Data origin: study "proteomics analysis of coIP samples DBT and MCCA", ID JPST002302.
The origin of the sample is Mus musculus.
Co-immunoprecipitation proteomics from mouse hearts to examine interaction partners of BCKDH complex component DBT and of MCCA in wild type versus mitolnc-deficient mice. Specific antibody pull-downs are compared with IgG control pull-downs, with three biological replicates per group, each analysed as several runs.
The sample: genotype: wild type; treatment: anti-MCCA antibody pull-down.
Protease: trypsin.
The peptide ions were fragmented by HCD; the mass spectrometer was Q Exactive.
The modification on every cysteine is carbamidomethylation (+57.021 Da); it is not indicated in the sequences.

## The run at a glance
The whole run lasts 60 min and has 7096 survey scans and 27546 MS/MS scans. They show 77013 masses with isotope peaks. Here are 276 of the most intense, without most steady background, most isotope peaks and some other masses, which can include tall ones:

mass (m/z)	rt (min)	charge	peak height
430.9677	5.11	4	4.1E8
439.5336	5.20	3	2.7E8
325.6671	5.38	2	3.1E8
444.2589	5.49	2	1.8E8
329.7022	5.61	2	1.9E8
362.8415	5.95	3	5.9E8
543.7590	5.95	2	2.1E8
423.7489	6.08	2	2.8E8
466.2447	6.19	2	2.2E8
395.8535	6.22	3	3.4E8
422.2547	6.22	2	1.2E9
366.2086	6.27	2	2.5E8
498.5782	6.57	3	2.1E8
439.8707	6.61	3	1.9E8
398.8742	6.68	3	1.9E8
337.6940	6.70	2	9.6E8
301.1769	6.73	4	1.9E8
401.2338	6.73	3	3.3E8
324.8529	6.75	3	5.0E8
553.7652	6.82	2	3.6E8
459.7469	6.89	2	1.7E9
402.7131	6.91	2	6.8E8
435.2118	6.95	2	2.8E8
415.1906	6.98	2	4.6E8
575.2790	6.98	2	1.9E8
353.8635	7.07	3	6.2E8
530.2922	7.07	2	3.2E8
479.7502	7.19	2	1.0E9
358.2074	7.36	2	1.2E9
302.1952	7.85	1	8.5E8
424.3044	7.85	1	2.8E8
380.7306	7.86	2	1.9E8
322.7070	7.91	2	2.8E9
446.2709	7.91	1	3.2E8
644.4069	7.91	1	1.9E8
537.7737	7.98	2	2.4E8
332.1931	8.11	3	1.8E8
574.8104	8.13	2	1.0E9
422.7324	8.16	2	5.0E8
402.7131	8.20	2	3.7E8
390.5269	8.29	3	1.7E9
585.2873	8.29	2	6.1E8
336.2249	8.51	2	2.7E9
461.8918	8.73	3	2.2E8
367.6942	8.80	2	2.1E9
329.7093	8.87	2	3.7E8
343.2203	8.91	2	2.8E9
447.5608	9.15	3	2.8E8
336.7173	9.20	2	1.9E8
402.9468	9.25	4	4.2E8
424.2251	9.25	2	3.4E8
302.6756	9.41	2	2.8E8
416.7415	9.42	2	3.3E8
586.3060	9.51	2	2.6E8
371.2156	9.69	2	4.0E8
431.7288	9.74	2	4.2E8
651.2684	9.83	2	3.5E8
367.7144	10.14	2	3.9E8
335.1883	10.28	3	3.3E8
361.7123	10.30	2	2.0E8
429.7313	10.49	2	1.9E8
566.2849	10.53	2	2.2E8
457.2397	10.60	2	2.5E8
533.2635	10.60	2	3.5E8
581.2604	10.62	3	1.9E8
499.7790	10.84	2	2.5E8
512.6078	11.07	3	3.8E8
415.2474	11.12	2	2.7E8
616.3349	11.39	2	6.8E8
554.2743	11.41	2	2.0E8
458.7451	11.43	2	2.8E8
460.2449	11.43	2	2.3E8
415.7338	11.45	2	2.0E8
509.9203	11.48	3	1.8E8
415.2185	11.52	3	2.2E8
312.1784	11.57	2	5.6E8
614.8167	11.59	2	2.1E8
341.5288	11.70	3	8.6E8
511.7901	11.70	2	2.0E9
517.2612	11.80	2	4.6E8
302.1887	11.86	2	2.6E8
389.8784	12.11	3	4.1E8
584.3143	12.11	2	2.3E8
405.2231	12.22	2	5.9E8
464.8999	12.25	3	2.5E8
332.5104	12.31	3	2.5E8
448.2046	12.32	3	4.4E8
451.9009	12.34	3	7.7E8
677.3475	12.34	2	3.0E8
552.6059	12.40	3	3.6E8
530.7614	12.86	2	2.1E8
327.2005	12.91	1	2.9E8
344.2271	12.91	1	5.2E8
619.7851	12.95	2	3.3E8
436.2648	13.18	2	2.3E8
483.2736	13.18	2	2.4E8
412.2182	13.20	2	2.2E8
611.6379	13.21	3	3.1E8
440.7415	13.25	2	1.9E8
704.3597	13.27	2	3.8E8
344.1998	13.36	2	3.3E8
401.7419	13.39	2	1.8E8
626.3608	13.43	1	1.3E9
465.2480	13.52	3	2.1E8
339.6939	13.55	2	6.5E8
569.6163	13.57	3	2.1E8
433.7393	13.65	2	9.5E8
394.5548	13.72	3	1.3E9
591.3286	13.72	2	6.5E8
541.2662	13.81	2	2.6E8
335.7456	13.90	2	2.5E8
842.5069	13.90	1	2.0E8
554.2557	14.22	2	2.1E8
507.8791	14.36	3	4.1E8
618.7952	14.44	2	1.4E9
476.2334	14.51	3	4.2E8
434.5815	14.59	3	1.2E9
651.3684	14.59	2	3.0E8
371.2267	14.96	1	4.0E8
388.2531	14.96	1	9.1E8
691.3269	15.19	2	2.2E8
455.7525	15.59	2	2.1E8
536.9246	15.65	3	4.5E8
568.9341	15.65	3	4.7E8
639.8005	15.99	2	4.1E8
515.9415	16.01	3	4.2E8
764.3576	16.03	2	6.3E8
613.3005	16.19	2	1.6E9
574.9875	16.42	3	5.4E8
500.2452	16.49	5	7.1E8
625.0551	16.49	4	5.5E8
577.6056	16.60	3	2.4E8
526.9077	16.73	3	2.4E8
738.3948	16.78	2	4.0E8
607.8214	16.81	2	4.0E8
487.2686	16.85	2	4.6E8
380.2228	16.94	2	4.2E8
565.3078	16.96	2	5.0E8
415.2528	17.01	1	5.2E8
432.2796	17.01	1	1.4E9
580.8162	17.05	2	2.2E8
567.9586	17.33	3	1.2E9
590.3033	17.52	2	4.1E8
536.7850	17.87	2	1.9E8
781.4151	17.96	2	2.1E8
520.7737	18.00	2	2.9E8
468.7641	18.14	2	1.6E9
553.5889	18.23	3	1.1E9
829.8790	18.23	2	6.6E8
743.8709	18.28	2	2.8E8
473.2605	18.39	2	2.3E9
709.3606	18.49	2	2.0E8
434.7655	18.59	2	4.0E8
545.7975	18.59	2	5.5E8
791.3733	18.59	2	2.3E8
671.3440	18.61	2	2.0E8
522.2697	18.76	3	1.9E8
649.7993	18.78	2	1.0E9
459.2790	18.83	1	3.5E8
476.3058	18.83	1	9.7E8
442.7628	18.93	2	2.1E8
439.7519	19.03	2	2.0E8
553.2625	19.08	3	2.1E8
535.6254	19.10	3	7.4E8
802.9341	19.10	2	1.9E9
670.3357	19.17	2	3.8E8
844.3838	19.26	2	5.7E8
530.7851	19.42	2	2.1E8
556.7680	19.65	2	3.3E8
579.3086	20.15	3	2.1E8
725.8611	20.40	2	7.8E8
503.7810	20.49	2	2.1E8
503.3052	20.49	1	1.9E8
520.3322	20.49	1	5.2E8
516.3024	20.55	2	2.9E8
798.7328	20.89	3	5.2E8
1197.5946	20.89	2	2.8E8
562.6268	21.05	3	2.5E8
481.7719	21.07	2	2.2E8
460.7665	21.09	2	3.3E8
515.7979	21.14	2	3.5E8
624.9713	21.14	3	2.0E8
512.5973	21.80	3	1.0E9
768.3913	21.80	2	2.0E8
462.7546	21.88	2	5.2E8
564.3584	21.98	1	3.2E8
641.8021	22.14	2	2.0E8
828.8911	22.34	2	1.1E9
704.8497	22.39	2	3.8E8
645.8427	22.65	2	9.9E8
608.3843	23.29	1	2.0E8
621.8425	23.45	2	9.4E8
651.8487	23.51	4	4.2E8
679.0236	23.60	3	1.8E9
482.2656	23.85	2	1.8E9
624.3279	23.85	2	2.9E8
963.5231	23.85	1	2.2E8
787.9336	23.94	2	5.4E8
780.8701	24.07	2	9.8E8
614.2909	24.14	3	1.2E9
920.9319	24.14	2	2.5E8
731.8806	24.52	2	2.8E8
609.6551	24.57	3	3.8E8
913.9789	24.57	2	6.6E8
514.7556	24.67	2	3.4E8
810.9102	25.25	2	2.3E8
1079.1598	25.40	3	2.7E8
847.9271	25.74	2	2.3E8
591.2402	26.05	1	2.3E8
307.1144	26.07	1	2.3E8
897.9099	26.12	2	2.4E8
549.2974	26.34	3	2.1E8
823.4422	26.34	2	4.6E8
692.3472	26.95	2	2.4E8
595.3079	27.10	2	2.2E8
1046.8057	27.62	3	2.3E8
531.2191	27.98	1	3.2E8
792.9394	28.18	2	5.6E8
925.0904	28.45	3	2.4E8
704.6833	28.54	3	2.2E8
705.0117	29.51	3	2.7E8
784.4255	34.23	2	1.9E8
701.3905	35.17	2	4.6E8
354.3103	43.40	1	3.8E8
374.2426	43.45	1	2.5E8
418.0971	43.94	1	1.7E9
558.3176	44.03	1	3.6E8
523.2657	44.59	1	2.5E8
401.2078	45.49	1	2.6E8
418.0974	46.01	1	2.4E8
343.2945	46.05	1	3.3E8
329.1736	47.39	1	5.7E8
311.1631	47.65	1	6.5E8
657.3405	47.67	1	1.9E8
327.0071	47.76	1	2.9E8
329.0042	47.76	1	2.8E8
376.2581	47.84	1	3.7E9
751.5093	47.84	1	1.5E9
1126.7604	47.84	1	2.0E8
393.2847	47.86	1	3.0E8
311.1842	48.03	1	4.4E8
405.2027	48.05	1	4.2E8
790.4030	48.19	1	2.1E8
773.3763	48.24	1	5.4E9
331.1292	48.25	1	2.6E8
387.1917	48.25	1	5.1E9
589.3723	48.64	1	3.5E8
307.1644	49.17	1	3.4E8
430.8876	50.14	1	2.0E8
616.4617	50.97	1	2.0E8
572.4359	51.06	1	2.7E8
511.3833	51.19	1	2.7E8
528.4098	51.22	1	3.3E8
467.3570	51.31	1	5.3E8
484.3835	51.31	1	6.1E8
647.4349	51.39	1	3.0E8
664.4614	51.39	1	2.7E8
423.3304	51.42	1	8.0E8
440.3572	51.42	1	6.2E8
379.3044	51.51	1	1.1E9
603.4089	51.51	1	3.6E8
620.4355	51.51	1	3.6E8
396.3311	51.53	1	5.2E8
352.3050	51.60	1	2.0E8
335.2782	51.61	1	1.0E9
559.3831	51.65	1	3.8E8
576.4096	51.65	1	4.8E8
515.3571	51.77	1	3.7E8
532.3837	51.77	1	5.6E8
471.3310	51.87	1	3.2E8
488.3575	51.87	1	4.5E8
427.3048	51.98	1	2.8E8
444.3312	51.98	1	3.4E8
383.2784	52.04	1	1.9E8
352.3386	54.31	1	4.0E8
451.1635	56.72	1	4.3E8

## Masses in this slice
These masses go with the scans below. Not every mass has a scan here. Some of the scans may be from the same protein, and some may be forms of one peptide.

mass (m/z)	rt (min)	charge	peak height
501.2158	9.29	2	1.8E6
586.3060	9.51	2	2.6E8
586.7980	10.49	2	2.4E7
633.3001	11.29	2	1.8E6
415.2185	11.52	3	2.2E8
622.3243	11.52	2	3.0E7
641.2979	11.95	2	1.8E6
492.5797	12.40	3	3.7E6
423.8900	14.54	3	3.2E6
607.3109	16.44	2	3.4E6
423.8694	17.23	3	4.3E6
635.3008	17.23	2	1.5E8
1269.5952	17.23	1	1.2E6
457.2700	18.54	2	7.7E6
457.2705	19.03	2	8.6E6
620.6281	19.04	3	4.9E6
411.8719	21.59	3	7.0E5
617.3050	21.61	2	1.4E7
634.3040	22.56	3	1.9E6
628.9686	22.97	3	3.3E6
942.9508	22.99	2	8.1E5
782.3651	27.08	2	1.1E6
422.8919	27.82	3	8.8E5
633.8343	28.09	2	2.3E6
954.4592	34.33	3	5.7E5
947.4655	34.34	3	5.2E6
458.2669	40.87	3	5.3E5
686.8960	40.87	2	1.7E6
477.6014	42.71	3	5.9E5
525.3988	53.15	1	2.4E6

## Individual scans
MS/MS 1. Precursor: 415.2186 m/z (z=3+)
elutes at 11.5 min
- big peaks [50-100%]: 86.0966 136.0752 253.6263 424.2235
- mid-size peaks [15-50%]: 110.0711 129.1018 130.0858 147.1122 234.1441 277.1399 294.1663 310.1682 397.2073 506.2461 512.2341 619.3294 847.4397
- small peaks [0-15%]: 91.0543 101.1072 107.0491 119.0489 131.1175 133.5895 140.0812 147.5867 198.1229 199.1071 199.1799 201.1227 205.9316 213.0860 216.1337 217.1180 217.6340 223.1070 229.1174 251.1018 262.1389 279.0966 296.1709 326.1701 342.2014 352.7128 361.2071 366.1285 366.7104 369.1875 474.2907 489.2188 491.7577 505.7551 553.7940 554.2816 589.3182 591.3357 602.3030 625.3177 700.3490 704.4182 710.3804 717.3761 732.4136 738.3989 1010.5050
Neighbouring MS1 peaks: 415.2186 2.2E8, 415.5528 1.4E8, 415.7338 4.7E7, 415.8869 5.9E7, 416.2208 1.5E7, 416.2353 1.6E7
Identified fragments: 147.11 y1; 234.14 y2; 397.21 y3; 199.11 y3²⁺; 512.23 y4; 625.32 y5; 738.40 y6; 553.79 y9²⁺; 294.17 b2; 147.59 b2²⁺; 506.25 b4; 253.63 b4²⁺; 619.33 b5; 310.17 b5²⁺; 732.41 b6; 366.71 b6²⁺; 847.44 b7; 424.22 b7²⁺; 1010.51 b8; 505.76 b8²⁺; 129.10 y1-H2O; 130.09 y1-NH3; 216.13 y2-H2O; 217.12 y2-NH3; 277.14 b2-NH3; 489.22 b4-NH3; 602.30 b5-NH3; 591.34 a5; 704.42 a6; 201.12 DL-CO internal; 213.09 PD internal; 223.11 YS-CO internal; 229.12 DL internal; 251.10 YS internal; 279.10 DY internal; 326.17 PDL internal; 342.20 DLI internal; 366.13 DYS internal; 369.19 RPD internal; 554.28 PDLID internal; 86.10 imm. L/I; 101.11 imm. K; 110.07 imm. H; 136.08 imm. Y
Hits:
1. HRPDLIDYSK: 0.99

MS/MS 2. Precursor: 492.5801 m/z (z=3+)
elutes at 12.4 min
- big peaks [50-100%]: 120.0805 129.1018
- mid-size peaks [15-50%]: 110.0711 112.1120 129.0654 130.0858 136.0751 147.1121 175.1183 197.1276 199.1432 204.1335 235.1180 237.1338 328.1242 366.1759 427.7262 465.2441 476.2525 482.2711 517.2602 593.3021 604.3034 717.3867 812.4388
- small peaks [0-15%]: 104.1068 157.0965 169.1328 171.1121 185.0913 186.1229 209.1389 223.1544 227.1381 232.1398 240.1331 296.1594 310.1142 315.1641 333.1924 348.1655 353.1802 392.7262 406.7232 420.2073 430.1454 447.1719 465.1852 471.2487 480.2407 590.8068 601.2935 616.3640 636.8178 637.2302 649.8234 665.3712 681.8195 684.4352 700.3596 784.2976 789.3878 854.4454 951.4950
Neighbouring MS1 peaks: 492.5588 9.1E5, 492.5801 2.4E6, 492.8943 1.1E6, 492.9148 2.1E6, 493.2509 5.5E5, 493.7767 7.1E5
Identified fragments: 147.11 y1; 204.13 y2; 420.21 y4; 517.26 y5; 227.14 b2; 665.37 b6; 333.19 b6²⁺; 812.44 b7; 406.72 b7²⁺; 480.24 b8²⁺; 129.10 y1-H2O; 130.09 y1-NH3; 186.12 y2-H2O; 315.16 y3-H2O; 112.11 a1; 199.14 a2; 471.25 precursor-CH4SO³⁺; 120.08 imm. F
Hits:
1. (+26)-ISNRPAFM(ox)PSEGK: 0.65

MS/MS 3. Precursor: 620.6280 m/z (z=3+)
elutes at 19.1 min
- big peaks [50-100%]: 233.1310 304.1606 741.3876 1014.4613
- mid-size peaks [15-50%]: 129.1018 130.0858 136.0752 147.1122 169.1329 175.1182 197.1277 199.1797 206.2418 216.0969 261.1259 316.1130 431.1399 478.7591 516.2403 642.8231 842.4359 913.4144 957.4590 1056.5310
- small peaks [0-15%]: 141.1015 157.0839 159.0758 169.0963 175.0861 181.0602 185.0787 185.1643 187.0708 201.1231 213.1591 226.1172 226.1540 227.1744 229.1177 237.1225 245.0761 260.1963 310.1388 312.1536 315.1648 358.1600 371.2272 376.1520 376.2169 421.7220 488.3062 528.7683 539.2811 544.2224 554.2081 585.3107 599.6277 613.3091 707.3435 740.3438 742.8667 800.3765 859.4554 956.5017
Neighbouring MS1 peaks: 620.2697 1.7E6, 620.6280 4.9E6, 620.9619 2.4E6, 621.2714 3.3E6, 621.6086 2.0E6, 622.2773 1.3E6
Identified fragments: 175.12 y1; 304.16 y2; 516.24 y4; 741.39 y6; 842.44 y7; 421.72 y7²⁺; 957.46 y8; 1056.53 y9; 528.77 y9²⁺; 585.31 y10²⁺; 642.82 y11²⁺; 707.34 y12²⁺; 742.87 y13²⁺; 800.38 y14²⁺; 261.13 b2; 376.15 b3; 197.13 b2-CH4SO; 312.15 b3-CH4SO; 740.34 b7-CH4SO; 233.13 a2; 159.08 DA-CO internal; 185.16 IV-CO internal; 187.07 DA internal; 201.12 LD-CO internal; 213.16 IV internal; 226.15 PK internal; 229.12 LD internal; 245.08 ED internal; 316.11 DAE internal; 358.16 EDI internal; 431.14 DAED internal
Hits:
1. M(ox)LDAEDIVN(deam)TPKPDER: 0.99

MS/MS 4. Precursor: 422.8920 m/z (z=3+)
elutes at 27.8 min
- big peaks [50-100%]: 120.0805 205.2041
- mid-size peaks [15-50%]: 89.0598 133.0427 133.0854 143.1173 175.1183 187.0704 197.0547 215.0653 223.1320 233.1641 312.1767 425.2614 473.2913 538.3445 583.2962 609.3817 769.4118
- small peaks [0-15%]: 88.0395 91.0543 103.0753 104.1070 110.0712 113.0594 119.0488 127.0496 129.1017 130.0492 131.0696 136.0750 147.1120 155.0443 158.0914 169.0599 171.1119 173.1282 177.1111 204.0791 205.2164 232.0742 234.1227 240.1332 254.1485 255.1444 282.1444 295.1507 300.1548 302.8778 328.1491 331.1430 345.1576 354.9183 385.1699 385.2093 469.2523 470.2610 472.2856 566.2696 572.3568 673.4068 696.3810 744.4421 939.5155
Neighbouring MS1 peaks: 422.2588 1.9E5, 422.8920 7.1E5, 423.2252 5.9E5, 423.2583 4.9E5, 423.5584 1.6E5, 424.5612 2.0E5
Identified fragments: 175.12 y1; 312.18 y2; 425.26 y3; 538.34 y4; 609.38 y5; 769.41 y6; 385.21 y6²⁺; 939.52 y8; 470.26 y8²⁺; 215.07 b2; 328.15 b3; 385.17 b4; 158.09 y1-NH3; 295.15 y2-NH3; 197.05 b2-H2O; 130.05 a1; 187.07 a2; 300.15 a3; 331.14 GLC internal; 345.16 LCA internal; 88.04 imm. D; 110.07 imm. H; 133.04 imm. C(cam)
Hits:
1. (ac)-DGLGLCALIHR: 0.75

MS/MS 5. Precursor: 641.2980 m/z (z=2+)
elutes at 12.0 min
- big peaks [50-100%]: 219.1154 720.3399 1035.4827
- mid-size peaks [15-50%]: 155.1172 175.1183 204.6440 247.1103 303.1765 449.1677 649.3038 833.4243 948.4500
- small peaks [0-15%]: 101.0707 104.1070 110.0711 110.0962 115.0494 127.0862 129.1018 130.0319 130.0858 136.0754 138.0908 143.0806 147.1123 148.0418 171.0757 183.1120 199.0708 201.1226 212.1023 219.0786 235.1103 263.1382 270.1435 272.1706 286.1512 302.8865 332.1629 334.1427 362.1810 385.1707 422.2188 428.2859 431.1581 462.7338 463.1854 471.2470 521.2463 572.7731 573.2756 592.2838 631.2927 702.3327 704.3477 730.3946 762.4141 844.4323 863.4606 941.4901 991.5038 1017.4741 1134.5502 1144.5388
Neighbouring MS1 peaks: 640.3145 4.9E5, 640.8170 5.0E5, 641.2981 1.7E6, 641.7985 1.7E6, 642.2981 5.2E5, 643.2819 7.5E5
Identified fragments: 175.12 y1; 303.18 y2; 521.25 y3; 592.28 y4; 649.30 y5; 720.34 y6; 833.42 y7; 948.45 y8; 1035.48 y9; 1134.55 y10; 247.11 b2; 334.14 b3; 449.17 b4; 286.15 y2-NH3; 1017.47 y9-H2O; 183.11 b2-CH4SO; 270.14 b3-CH4SO; 385.17 b4-CH4SO; 431.16 b4-H2O; 219.12 a2; 101.07 imm. Q
Hits:
1. M(ox)VSDIAGAW(diox)QR: 0.90

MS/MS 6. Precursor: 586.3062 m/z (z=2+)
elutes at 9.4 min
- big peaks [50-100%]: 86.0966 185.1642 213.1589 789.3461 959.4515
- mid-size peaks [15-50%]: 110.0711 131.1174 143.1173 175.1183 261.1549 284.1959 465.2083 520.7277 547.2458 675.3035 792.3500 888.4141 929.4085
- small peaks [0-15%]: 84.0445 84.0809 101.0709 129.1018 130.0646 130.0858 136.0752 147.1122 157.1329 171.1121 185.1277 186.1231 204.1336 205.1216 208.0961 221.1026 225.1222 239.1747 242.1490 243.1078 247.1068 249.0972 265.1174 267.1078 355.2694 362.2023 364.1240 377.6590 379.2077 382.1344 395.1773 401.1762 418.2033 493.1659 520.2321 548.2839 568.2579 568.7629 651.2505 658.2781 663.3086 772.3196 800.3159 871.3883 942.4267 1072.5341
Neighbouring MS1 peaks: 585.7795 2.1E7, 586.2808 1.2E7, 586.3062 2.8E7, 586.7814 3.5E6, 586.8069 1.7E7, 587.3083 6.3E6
Identified fragments: 175.12 y1; 418.20 y3; 547.25 y4; 675.30 y5; 789.35 y6; 395.18 y6²⁺; 888.41 y7; 959.45 y8; 1072.53 y9; 213.16 b2; 284.20 b3; 401.18 y3-NH3; 658.28 y5-NH3; 772.32 y6-NH3; 871.39 y7-NH3; 942.43 y8-NH3; 185.16 a2; 143.12 AV-CO internal; 157.13 LA-CO internal; 171.11 AV internal; 185.13 LA internal; 243.11 NQ internal; 84.04 imm. E-H2O; 86.10 imm. L/I; 101.07 imm. Q
Hits:
1. VLAVNQENER: 0.99

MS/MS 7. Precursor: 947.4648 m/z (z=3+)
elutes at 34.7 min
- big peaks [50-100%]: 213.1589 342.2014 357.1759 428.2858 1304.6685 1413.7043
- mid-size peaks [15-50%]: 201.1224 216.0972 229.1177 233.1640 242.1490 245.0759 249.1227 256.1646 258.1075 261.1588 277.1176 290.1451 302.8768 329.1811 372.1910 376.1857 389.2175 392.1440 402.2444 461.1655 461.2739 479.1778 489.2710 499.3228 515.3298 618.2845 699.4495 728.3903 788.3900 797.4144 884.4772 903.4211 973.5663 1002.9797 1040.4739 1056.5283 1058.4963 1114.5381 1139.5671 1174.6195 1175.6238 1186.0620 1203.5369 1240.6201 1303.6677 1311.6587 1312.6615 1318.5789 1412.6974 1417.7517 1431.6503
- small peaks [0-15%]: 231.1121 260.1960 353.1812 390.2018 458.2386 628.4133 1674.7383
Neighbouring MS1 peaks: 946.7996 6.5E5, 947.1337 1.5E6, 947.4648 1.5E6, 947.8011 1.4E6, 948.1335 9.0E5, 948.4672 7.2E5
Identified fragments: 290.15 y2; 618.28 y5; 788.39 y7; 903.42 y8; 1040.47 y9; 1203.54 y10; 1318.58 y11; 1431.65 y12; 1674.74 y14; 1058.50 y18²⁺; 1186.06 y21²⁺; 229.12 b2; 357.18 b3; 201.12 a2; 329.18 a3
Hits:
1. VEQIAAIAQELNELDYHDAVNVN(deam)DR: 0.65
2. VEQIAAIAQELNELDYHDAVN(deam)VNDR: 0.30
The peaks do not settle the modification site.

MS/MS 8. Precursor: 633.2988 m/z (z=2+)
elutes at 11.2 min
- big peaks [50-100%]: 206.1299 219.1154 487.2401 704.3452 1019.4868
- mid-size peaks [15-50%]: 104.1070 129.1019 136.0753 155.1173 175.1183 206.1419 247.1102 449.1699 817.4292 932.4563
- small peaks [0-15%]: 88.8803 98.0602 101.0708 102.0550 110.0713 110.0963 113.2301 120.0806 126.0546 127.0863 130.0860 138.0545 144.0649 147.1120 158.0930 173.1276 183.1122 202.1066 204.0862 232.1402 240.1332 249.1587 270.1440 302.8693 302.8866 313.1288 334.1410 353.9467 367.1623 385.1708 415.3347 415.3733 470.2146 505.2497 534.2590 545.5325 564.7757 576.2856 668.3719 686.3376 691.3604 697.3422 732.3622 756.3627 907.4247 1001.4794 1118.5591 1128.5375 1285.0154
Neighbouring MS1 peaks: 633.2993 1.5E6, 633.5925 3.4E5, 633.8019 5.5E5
Relative to scan 5, the neutral mass is about 16.00 Da lighter. The peaks in common include scan 5's b2, b3, b4 and y1. Moved by the same mass: that scan's y3 to 505.25, y4 to 576.29, y6 to 704.35, y7 to 817.43, y8 to 932.46.
Identified fragments: 175.12 y1; 505.25 y3; 576.29 y4; 704.35 y6; 817.43 y7; 932.46 y8; 1019.49 y9; 1118.56 y10; 247.11 b2; 334.14 b3; 449.17 b4; 158.09 y1-NH3; 487.24 y3-H2O; 1001.48 y9-H2O; 183.11 b2-CH4SO; 270.14 b3-CH4SO; 385.17 b4-CH4SO; 219.12 a2; 101.07 imm. Q
Hits:
1. M(ox)VSDIAGAW(ox)QR: 0.75

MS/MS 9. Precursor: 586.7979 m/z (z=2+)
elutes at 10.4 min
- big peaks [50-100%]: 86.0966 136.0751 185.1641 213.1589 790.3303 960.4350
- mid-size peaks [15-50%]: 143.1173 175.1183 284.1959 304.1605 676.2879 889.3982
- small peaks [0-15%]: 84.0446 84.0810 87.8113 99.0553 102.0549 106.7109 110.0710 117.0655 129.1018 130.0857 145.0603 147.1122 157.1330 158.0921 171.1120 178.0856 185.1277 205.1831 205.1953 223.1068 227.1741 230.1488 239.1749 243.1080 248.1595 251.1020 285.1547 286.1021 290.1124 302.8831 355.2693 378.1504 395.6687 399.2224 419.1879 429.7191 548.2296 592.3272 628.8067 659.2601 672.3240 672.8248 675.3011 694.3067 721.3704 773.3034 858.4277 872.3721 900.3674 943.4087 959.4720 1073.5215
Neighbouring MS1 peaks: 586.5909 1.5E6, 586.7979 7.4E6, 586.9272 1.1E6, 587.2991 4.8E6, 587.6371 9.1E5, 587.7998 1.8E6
Compared with scan 6, the neutral mass is about 0.98 Da heavier. The peaks in common include scan 6's b2, b3 and y1. Moved by the same mass, divided by the ion's charge: that scan's y3 to 419.19, y4 to 548.23, y5 to 676.29, y6 to 790.33, y6²⁺ to 395.67.
Identified fragments: 175.12 y1; 304.16 y2; 419.19 y3; 548.23 y4; 676.29 y5; 790.33 y6; 395.67 y6²⁺; 889.40 y7; 960.44 y8; 1073.52 y9; 213.16 b2; 284.20 b3; 158.09 y1-NH3; 659.26 y5-NH3; 773.30 y6-NH3; 872.37 y7-NH3; 943.41 y8-NH3; 185.16 a2; 143.12 AV-CO internal; 157.13 LA-CO internal; 171.11 AV internal; 185.13 LA internal; 243.11 NQ internal; 285.15 AVN internal; 84.04 imm. E-H2O; 86.10 imm. L/I; 102.05 imm. E
Hits:
1. VLAVNQEN(deam)ER: 0.99

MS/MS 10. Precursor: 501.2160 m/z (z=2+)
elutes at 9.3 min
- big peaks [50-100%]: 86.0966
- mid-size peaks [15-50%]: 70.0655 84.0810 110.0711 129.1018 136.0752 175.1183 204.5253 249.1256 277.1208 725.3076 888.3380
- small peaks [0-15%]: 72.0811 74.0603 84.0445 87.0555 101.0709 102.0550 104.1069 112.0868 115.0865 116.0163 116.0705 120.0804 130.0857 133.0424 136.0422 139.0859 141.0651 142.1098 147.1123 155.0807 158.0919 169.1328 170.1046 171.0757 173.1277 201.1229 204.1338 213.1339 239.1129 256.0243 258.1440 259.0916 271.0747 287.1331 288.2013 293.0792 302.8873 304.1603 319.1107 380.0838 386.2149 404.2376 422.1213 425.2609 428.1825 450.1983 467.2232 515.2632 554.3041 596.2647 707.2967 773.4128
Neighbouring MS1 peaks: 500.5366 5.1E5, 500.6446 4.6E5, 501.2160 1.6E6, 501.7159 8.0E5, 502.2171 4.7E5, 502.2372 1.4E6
Identified fragments: 175.12 y1; 304.16 y2; 467.22 y3; 596.26 y4; 725.31 y5; 888.34 y6; 277.12 b2; 158.09 y1-NH3; 287.13 y2-NH3; 450.20 y3-NH3; 707.30 y5-H2O; 249.13 a2; 259.09 EE internal; 293.08 M(diox)E internal; 422.12 M(diox)EE internal; 84.04 imm. E-H2O; 86.10 imm. L/I; 102.06 imm. E; 112.09 imm. R-NH3; 136.08 imm. Y
Hits:
1. LM(diox)EEYER: 0.90

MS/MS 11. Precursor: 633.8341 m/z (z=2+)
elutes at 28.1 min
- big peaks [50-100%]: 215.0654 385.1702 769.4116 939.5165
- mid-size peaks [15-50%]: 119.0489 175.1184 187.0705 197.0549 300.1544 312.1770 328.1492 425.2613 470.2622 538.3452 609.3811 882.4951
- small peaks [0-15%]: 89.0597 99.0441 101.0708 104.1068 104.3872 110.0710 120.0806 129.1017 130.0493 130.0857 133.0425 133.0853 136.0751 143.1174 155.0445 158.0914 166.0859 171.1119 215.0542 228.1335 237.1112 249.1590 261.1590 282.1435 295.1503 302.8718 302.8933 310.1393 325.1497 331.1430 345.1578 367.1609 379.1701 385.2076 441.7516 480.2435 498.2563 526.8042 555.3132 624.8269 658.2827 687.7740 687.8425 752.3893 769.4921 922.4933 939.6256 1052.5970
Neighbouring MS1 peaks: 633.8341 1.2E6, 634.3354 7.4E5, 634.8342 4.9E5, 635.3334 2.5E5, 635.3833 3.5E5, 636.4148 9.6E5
Identified fragments: 175.12 y1; 312.18 y2; 425.26 y3; 538.35 y4; 609.38 y5; 769.41 y6; 385.21 y6²⁺; 882.50 y7; 441.75 y7²⁺; 939.52 y8; 470.26 y8²⁺; 1052.60 y9; 526.80 y9²⁺; 555.31 y10²⁺; 215.07 b2; 328.15 b3; 385.17 b4; 498.26 b5; 658.28 b6; 158.09 y1-NH3; 295.15 y2-NH3; 752.39 y6-NH3; 922.49 y8-NH3; 197.05 b2-H2O; 310.14 b3-H2O; 367.16 b4-H2O; 480.24 b5-H2O; 130.05 a1; 187.07 a2; 300.15 a3; 624.83 precursor-H2O²⁺; 143.12 GL-CO internal; 171.11 GL internal; 228.13 GLG internal; 331.14 GLC internal; 345.16 LCA internal; 110.07 imm. H; 133.04 imm. C(cam)
Hits:
1. (ac)-DGLGLCALIHR: 0.85

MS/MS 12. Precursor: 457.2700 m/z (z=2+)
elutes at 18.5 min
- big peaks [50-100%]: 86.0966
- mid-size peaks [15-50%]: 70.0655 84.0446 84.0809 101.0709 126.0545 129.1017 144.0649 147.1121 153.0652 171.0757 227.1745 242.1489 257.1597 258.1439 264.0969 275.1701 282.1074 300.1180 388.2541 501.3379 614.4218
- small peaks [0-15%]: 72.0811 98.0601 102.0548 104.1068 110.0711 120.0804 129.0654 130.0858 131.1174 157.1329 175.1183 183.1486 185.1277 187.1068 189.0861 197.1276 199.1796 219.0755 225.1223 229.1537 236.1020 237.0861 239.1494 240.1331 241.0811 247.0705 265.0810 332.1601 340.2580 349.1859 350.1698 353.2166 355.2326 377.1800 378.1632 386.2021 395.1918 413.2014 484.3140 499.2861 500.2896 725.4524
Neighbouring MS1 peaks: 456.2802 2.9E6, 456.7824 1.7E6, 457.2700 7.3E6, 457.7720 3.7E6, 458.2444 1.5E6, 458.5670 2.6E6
Identified fragments: 147.11 y1; 275.17 y2; 388.25 y3; 501.34 y4; 614.42 y5; 300.12 b2; 413.20 b3; 129.10 y1-H2O; 130.09 y1-NH3; 257.16 y2-H2O; 258.14 y2-NH3; 484.31 y4-NH3; 725.45 y6-NH3; 282.11 b2-H2O; 395.19 b3-H2O; 144.06 a1; 199.18 IL-CO internal; 227.17 IL internal; 242.15 QI internal; 340.26 ILL internal; 355.23 QIL internal; 84.04 imm. E-H2O; 84.08 imm. K-NH3; 86.10 imm. L/I; 101.07 imm. Q; 102.05 imm. E
Hits:
1. (ac)-EQILLQK: 0.85

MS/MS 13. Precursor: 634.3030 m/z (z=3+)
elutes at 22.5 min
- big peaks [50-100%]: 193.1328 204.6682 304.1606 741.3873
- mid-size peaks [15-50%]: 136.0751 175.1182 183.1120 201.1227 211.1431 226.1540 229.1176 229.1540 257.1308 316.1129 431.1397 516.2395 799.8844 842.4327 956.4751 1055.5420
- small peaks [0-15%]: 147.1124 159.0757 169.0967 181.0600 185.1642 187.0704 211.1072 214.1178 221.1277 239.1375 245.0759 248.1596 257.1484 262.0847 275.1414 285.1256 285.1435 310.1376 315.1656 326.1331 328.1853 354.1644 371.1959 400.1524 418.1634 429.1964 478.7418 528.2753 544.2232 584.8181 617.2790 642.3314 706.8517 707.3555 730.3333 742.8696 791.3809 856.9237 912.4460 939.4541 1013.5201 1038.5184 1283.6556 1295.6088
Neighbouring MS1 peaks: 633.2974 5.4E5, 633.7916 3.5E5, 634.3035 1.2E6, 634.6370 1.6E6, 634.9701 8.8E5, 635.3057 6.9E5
Relative to scan 3, the neutral mass is about 41.02 Da heavier. Recurring here: scan 3's y1, y2, y4, y6 and y7.
Identified fragments: 175.12 y1; 304.16 y2; 516.24 y4; 741.39 y6; 371.20 y6²⁺; 842.43 y7; 956.48 y8; 478.74 y8²⁺; 1055.54 y9; 528.28 y9²⁺; 584.82 y10²⁺; 1283.66 y11; 642.33 y11²⁺; 706.85 y12²⁺; 799.88 y14²⁺; 418.16 b3; 939.45 y8-NH3; 1038.52 y9-NH3; 239.14 b2-CH4SO; 285.13 b2-H2O; 354.16 b3-CH4SO; 400.15 b3-H2O; 275.14 a2; 159.08 DA-CO internal; 187.07 DA internal; 201.12 LD-CO internal; 214.12 VN internal; 226.15 PK internal; 229.12 LD internal; 245.08 ED internal; 315.17 VNT internal; 316.11 DAE internal; 328.19 DIV internal; 429.20 LDAE internal; 431.14 DAED internal; 707.36 y12²⁺ isotope
Hits:
1. (ac)-M(ox)LDAEDIVNTPKPDER: 0.80

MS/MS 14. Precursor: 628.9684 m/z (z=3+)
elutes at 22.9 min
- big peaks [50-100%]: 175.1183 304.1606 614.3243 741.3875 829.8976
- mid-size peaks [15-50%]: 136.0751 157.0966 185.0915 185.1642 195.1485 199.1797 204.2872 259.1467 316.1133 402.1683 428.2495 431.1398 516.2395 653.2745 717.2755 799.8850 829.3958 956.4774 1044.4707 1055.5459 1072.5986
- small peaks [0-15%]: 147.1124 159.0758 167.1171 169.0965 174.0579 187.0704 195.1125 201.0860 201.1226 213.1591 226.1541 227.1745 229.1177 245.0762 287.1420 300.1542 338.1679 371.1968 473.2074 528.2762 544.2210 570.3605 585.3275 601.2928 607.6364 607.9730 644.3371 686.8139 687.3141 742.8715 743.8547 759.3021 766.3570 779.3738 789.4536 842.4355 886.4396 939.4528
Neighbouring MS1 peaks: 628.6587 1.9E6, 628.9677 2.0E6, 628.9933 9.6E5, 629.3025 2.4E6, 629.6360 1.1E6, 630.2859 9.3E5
Against scan 3, the neutral mass is about 25.02 Da heavier. Recurring here: scan 3's y1, y2, y4, y6 and y7.
Identified fragments: 175.12 y1; 304.16 y2; 516.24 y4; 644.34 y5; 741.39 y6; 371.20 y6²⁺; 842.44 y7; 956.48 y8; 1055.55 y9; 528.28 y9²⁺; 799.89 y14²⁺; 174.06 b1; 287.14 b2; 402.17 b3; 473.21 b4; 717.28 b6; 939.45 y8-NH3; 259.15 a2; 300.15 LDA internal; 316.11 DAE internal; 428.25 IVNT internal; 431.14 DAED internal
Hits:
1. (ac)-MLDAEDIVNTPKPDER: 0.90

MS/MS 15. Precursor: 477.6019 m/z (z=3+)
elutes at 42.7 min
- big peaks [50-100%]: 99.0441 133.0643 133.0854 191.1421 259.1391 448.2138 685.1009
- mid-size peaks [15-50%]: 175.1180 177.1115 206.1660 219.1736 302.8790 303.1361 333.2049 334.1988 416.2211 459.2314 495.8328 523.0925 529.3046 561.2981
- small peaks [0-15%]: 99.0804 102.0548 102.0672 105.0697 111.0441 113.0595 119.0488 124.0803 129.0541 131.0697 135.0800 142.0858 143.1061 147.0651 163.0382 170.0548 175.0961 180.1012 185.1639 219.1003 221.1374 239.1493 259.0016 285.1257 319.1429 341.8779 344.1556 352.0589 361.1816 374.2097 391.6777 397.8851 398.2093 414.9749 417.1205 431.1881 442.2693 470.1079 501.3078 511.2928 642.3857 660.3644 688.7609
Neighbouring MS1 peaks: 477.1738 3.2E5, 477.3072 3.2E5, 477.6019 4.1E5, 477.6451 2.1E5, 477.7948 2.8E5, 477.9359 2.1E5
Identified fragments: 175.12 y1; 361.18 y3; 448.21 y4; 561.30 y5; 660.36 y6; 303.14 b2; 416.22 b3; 529.30 b4; 642.39 b5; 344.16 y3-NH3; 431.19 y4-NH3; 285.13 b2-H2O; 398.21 b3-H2O; 511.29 b4-H2O; 501.31 a4; 374.21 M(ox)LL internal; 102.05 imm. E
Hits:
1. (ac)-LM(ox)LLLEVISGER: 0.80

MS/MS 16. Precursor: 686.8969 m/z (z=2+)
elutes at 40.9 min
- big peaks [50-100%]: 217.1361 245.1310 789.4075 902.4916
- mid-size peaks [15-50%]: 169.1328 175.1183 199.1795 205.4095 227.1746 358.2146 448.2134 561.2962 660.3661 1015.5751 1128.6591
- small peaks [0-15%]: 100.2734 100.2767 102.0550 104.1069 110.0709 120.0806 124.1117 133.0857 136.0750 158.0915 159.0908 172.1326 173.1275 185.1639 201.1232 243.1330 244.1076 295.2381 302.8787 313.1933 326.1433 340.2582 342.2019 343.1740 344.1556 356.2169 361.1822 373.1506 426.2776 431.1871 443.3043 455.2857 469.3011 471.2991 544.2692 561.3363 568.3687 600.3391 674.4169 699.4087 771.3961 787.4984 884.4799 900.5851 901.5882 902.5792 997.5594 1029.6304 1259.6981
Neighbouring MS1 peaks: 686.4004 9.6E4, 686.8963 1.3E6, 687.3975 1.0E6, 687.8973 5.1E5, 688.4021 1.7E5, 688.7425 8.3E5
Identified fragments: 175.12 y1; 361.18 y3; 448.21 y4; 561.30 y5; 660.37 y6; 789.41 y7; 902.49 y8; 1015.58 y9; 1128.66 y10; 1259.70 y11; 245.13 b2; 358.21 b3; 471.30 b4; 158.09 y1-NH3; 343.17 y3-H2O; 344.16 y3-NH3; 431.19 y4-NH3; 544.27 y5-NH3; 771.40 y7-H2O; 884.48 y8-H2O; 997.56 y9-H2O; 217.14 a2; 443.30 a4; 173.13 IS-CO internal; 199.18 LL-CO internal; 201.12 IS internal; 227.17 LL internal; 243.13 LE internal; 340.26 LLL internal; 342.20 LEV internal; 356.22 LLE internal; 455.29 LLEV internal; 469.30 LLLE internal; 102.06 imm. E
Hits:
1. LMLLLEVISGER: 0.99

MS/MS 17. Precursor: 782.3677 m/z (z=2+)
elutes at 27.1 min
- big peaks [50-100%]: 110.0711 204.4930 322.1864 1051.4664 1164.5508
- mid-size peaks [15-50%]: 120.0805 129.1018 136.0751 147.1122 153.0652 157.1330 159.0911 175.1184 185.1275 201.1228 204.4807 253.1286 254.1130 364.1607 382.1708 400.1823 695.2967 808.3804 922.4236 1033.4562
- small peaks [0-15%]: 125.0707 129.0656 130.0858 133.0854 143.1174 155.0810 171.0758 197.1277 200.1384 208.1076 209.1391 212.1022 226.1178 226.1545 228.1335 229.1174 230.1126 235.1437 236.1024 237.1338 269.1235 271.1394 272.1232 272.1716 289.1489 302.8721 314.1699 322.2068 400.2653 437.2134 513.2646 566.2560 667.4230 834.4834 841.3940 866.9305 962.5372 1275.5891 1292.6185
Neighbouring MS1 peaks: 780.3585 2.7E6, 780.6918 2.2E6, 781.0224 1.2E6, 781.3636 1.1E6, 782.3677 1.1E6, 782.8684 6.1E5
Identified fragments: 175.12 y1; 322.19 y2; 437.21 y3; 566.26 y4; 695.30 y5; 808.38 y6; 922.42 y7; 1051.47 y8; 1164.55 y9; 1292.62 y10; 171.08 b2; 272.12 b3; 400.18 b4; 513.26 b5; 1033.46 y8-H2O; 1275.59 y10-NH3; 153.07 b2-H2O; 254.11 b3-H2O; 382.17 b4-H2O; 200.14 NI-CO internal; 212.10 TQ-H2O internal; 228.13 NI internal; 230.11 TQ internal; 120.08 imm. F
Hits:
1. (ac)-AGTQIENIEEDFR: 0.85

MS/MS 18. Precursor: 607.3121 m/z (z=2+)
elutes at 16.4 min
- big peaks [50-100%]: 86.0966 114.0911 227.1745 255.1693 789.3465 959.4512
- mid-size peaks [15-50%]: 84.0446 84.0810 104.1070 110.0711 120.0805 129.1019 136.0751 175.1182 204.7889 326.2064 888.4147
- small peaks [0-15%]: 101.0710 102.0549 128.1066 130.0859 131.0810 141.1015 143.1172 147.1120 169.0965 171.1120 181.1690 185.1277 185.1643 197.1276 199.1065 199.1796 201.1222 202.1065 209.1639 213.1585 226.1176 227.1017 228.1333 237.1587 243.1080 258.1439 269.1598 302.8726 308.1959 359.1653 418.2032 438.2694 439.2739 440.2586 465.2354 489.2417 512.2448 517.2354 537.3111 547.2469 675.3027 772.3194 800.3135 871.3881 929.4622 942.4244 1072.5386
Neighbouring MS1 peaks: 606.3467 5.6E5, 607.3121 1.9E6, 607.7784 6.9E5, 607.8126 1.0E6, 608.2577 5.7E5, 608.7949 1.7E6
Against scan 6, this peptide measures about 42.01 Da heavier. Recurring here: that scan's y1, y3, y4, y5, y6, y7, y8 and y9. Shifted by that mass: that scan's b2 to 255.17, b3 to 326.21.
Identified fragments: 175.12 y1; 418.20 y3; 547.25 y4; 675.30 y5; 789.35 y6; 888.41 y7; 959.45 y8; 1072.54 y9; 255.17 b2; 326.21 b3; 772.32 y6-NH3; 871.39 y7-NH3; 942.42 y8-NH3; 237.16 b2-H2O; 308.20 b3-H2O; 114.09 a1; 227.17 a2; 143.12 AV-CO internal; 171.11 AV internal; 185.13 LA internal; 243.11 NQ internal; 84.04 imm. E-H2O; 86.10 imm. L/I; 101.07 imm. Q; 102.05 imm. E
Hits:
1. (ac)-VLAVNQENER: 0.80

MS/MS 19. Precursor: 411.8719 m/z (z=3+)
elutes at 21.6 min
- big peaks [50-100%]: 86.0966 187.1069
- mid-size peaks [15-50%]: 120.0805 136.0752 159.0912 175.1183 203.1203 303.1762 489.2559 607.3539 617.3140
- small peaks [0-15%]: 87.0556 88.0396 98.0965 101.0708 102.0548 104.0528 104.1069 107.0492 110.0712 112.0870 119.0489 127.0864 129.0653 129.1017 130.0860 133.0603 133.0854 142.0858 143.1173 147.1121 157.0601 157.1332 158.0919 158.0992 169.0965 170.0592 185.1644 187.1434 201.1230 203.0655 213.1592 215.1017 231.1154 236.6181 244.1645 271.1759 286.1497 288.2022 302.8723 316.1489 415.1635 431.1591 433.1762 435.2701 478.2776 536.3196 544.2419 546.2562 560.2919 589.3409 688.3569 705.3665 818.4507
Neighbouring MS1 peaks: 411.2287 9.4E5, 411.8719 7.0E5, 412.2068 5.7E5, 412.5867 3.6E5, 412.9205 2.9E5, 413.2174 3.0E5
Identified fragments: 175.12 y1; 303.18 y2; 489.26 y3; 560.29 y4; 617.31 y5; 688.36 y6; 231.12 b2; 433.18 b4; 546.26 b5; 158.09 y1-NH3; 286.15 y2-NH3; 236.62 y3-NH3²⁺; 415.16 b4-H2O; 203.12 a2; 129.07 AG internal; 169.10 VS-H2O internal; 187.11 VS internal; 203.07 SD internal; 316.15 SDI internal; 86.10 imm. L/I; 88.04 imm. D; 101.07 imm. Q; 104.05 imm. M; 112.09 imm. R-NH3; 159.09 imm. W
Hits:
1. MVSDIAGAWQR: 0.99

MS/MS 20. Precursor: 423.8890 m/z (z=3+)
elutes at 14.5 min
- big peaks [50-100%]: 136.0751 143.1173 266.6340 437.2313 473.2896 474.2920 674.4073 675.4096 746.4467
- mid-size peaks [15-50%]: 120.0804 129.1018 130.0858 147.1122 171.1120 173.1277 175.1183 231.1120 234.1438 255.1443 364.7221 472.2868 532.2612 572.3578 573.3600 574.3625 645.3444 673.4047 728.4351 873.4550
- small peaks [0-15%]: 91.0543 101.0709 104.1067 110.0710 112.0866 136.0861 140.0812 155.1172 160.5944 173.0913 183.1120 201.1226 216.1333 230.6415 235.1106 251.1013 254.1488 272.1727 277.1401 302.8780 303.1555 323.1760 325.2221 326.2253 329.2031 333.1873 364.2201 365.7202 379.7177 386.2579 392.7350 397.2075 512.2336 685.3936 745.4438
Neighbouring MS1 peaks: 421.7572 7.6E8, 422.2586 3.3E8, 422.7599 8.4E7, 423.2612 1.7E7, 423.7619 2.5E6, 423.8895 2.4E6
Relative to scan 1, this peptide measures about 26.01 Da heavier. Recurring here: scan 1's y1, y2, y3 and y4. Shifted by that mass, divided by the ion's charge: scan 1's b2²⁺ to 160.59, b4 to 532.26, b4²⁺ to 266.63, b5 to 645.34, b5²⁺ to 323.18.
Identified fragments: 147.11 y1; 234.14 y2; 397.21 y3; 512.23 y4; 160.59 b2²⁺; 532.26 b4; 266.63 b4²⁺; 645.34 b5; 323.18 b5²⁺; 379.72 b6²⁺; 873.46 b7; 437.23 b7²⁺; 129.10 y1-H2O; 130.09 y1-NH3; 216.13 y2-H2O; 303.16 b2-NH3; 136.09 a1; 110.07 imm. H; 112.09 imm. R-NH3; 136.08 imm. Y
Hits:
1. (+26)-HRPDLIDYSK: 0.70

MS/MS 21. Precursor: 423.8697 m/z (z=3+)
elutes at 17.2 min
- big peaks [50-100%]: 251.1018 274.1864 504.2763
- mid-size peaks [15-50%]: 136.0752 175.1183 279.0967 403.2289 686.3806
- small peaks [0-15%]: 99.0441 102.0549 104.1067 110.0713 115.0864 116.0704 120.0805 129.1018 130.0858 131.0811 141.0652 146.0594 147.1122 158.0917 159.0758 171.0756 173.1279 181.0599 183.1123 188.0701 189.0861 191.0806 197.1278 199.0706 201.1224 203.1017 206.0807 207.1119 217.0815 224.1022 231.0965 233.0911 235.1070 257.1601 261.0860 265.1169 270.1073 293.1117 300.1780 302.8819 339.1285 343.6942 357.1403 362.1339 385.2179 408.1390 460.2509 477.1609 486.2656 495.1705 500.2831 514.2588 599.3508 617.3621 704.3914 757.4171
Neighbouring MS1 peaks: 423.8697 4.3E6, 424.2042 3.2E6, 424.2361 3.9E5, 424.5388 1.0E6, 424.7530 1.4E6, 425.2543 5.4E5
Identified fragments: 175.12 y1; 274.19 y2; 403.23 y3; 504.28 y4; 617.36 y5; 704.39 y6; 279.10 b2; 408.14 b3; 495.17 b4; 158.09 y1-NH3; 257.16 y2-NH3; 385.22 y3-H2O; 486.27 y4-H2O; 599.35 y5-H2O; 300.18 y5-H2O²⁺; 686.38 y6-H2O; 343.69 y6-H2O²⁺; 757.42 y7-H2O; 261.09 b2-H2O; 477.16 b4-H2O; 251.10 a2; 131.08 SA-CO internal; 141.07 SA-H2O internal; 159.08 SA internal; 173.13 SL-CO internal; 183.11 SL-H2O internal; 189.09 ES-CO internal; 199.07 ES-H2O internal; 201.12 SL internal; 203.10 TE-CO internal; 217.08 ES internal; 231.10 TE internal; 265.12 YE-CO internal; 293.11 YE internal; 102.05 imm. E; 136.08 imm. Y
Hits:
1. DYESASLTEVR: 0.99

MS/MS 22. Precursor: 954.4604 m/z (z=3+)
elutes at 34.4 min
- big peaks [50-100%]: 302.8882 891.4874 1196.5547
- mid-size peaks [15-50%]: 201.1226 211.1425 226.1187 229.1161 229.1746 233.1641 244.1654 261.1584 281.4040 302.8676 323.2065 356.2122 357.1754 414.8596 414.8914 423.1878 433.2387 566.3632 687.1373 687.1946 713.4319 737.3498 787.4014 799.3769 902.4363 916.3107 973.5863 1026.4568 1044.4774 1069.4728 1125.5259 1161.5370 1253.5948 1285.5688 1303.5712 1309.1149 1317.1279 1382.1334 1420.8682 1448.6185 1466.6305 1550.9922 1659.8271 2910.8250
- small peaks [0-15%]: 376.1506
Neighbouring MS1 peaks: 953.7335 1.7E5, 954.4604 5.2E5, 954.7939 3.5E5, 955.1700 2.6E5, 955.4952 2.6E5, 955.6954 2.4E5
Identified fragments: 787.40 y7; 902.44 y8; 1125.53 y19²⁺; 1196.55 y21²⁺; 1317.13 y23²⁺; 229.12 b2; 357.18 b3; 1659.83 b15; 201.12 a2
Hits:
1. VEQIAAIAQELNELDYHDAVNVNDR and a sodium ion in place of a proton (+21.982 Da), position not fixed by the fragments: 0.40

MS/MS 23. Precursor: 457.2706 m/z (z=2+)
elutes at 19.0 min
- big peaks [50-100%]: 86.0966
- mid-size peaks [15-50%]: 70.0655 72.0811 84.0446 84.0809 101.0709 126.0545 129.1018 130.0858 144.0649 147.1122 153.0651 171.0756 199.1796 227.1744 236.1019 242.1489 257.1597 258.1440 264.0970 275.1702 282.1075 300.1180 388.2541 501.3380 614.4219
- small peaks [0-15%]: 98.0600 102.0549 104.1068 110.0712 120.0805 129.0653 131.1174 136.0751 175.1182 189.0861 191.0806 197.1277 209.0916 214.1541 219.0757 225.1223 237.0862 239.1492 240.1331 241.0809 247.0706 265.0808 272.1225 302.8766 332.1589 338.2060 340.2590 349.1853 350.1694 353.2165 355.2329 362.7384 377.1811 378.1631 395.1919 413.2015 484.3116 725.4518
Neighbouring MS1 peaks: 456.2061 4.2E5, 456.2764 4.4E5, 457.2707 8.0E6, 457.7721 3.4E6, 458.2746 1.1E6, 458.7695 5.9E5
Same precursor as scan 12 and at about the same time. Shared peaks include that scan's b2, b3, y1, y2, y3, y4 and y5.
Identified fragments: 147.11 y1; 275.17 y2; 388.25 y3; 501.34 y4; 614.42 y5; 300.12 b2; 413.20 b3; 129.10 y1-H2O; 130.09 y1-NH3; 257.16 y2-H2O; 258.14 y2-NH3; 484.31 y4-NH3; 725.45 y6-NH3; 282.11 b2-H2O; 395.19 b3-H2O; 144.06 a1; 272.12 a2; 199.18 IL-CO internal; 214.15 QI-CO internal; 227.17 IL internal; 242.15 QI internal; 340.26 ILL internal; 355.23 QIL internal; 84.04 imm. E-H2O; 84.08 imm. K-NH3; 86.10 imm. L/I; 101.07 imm. Q; 102.05 imm. E
Hits:
1. (ac)-EQILLQK: 0.85

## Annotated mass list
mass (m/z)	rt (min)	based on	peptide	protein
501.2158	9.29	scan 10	LM(diox)EEYER	Actn2
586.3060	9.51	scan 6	VLAVNQENER	Actn2
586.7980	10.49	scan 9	VLAVNQEN(deam)ER	Actn2
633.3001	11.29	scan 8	M(ox)VSDIAGAW(ox)QR (uncertain)	Actn2, if the peptide is right
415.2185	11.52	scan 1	HRPDLIDYSK	Actn2
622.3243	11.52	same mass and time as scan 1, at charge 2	HRPDLIDYSK	Actn2
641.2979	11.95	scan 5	M(ox)VSDIAGAW(diox)QR	Actn2
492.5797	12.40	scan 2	(+26)-ISNRPAFM(ox)PSEGK (uncertain)	Actn2, if the peptide is right
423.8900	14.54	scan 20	(+26)-HRPDLIDYSK (uncertain)	Actn2, if the peptide is right
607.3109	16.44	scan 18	(ac)-VLAVNQENER (uncertain)	Actn2, if the peptide is right
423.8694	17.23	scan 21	DYESASLTEVR	Actn2
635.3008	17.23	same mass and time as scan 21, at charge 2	DYESASLTEVR	Actn2
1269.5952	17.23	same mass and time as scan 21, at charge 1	DYESASLTEVR	Actn2
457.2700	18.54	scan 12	(ac)-EQILLQK	Actn2
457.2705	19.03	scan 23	(ac)-EQILLQK	Actn2
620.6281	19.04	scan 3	M(ox)LDAEDIVN(deam)TPKPDER	Actn2
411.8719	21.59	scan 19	MVSDIAGAWQR	Actn2
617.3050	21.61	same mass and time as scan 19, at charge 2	MVSDIAGAWQR	Actn2
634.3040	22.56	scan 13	(ac)-M(ox)LDAEDIVNTPKPDER (uncertain)	Actn2, if the peptide is right
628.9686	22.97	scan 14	(ac)-MLDAEDIVNTPKPDER	Actn2
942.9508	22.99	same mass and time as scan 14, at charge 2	(ac)-MLDAEDIVNTPKPDER	Actn2
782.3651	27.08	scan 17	(ac)-AGTQIENIEEDFR	Actn2 (or a close relative)
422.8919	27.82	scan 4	(ac)-DGLGLCALIHR (uncertain)	Actn2, if the peptide is right
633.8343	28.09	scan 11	(ac)-DGLGLCALIHR	Actn2
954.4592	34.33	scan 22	VEQIAAIAQELNELDYHDAVNVNDR plus a sodium ion in place of a proton (+21.982 Da), site not determined (only a guess)	Actn2, if the peptide is right
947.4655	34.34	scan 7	VEQIAAIAQELNELDYHDAVNVN(deam)DR (site uncertain)	Actn2
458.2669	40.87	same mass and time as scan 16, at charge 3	LMLLLEVISGER	Actn2 (or a close relative)
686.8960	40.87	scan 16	LMLLLEVISGER	Actn2 (or a close relative)
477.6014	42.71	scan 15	(ac)-LM(ox)LLLEVISGER (uncertain)	Actn2 (or a close relative), if the peptide is right
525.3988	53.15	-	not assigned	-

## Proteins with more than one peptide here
- Scans 1, 3, 5, 6, 7, 9, 10, 11, 12, 14, 16, 17, 19, 21 and 23: 11 peptides of Alpha-actinin-2 (Actn2, Q9JI91). These scans cover residues 55-67, 72-83, 182-202, 228-243, 272-288, 367-377, 421-438 and 458-482 of its 894 residues. 2 of the peptides could also come from a close relative. Scans 2, 4, 8, 13, 15, 18, 20 and 22 may belong here too.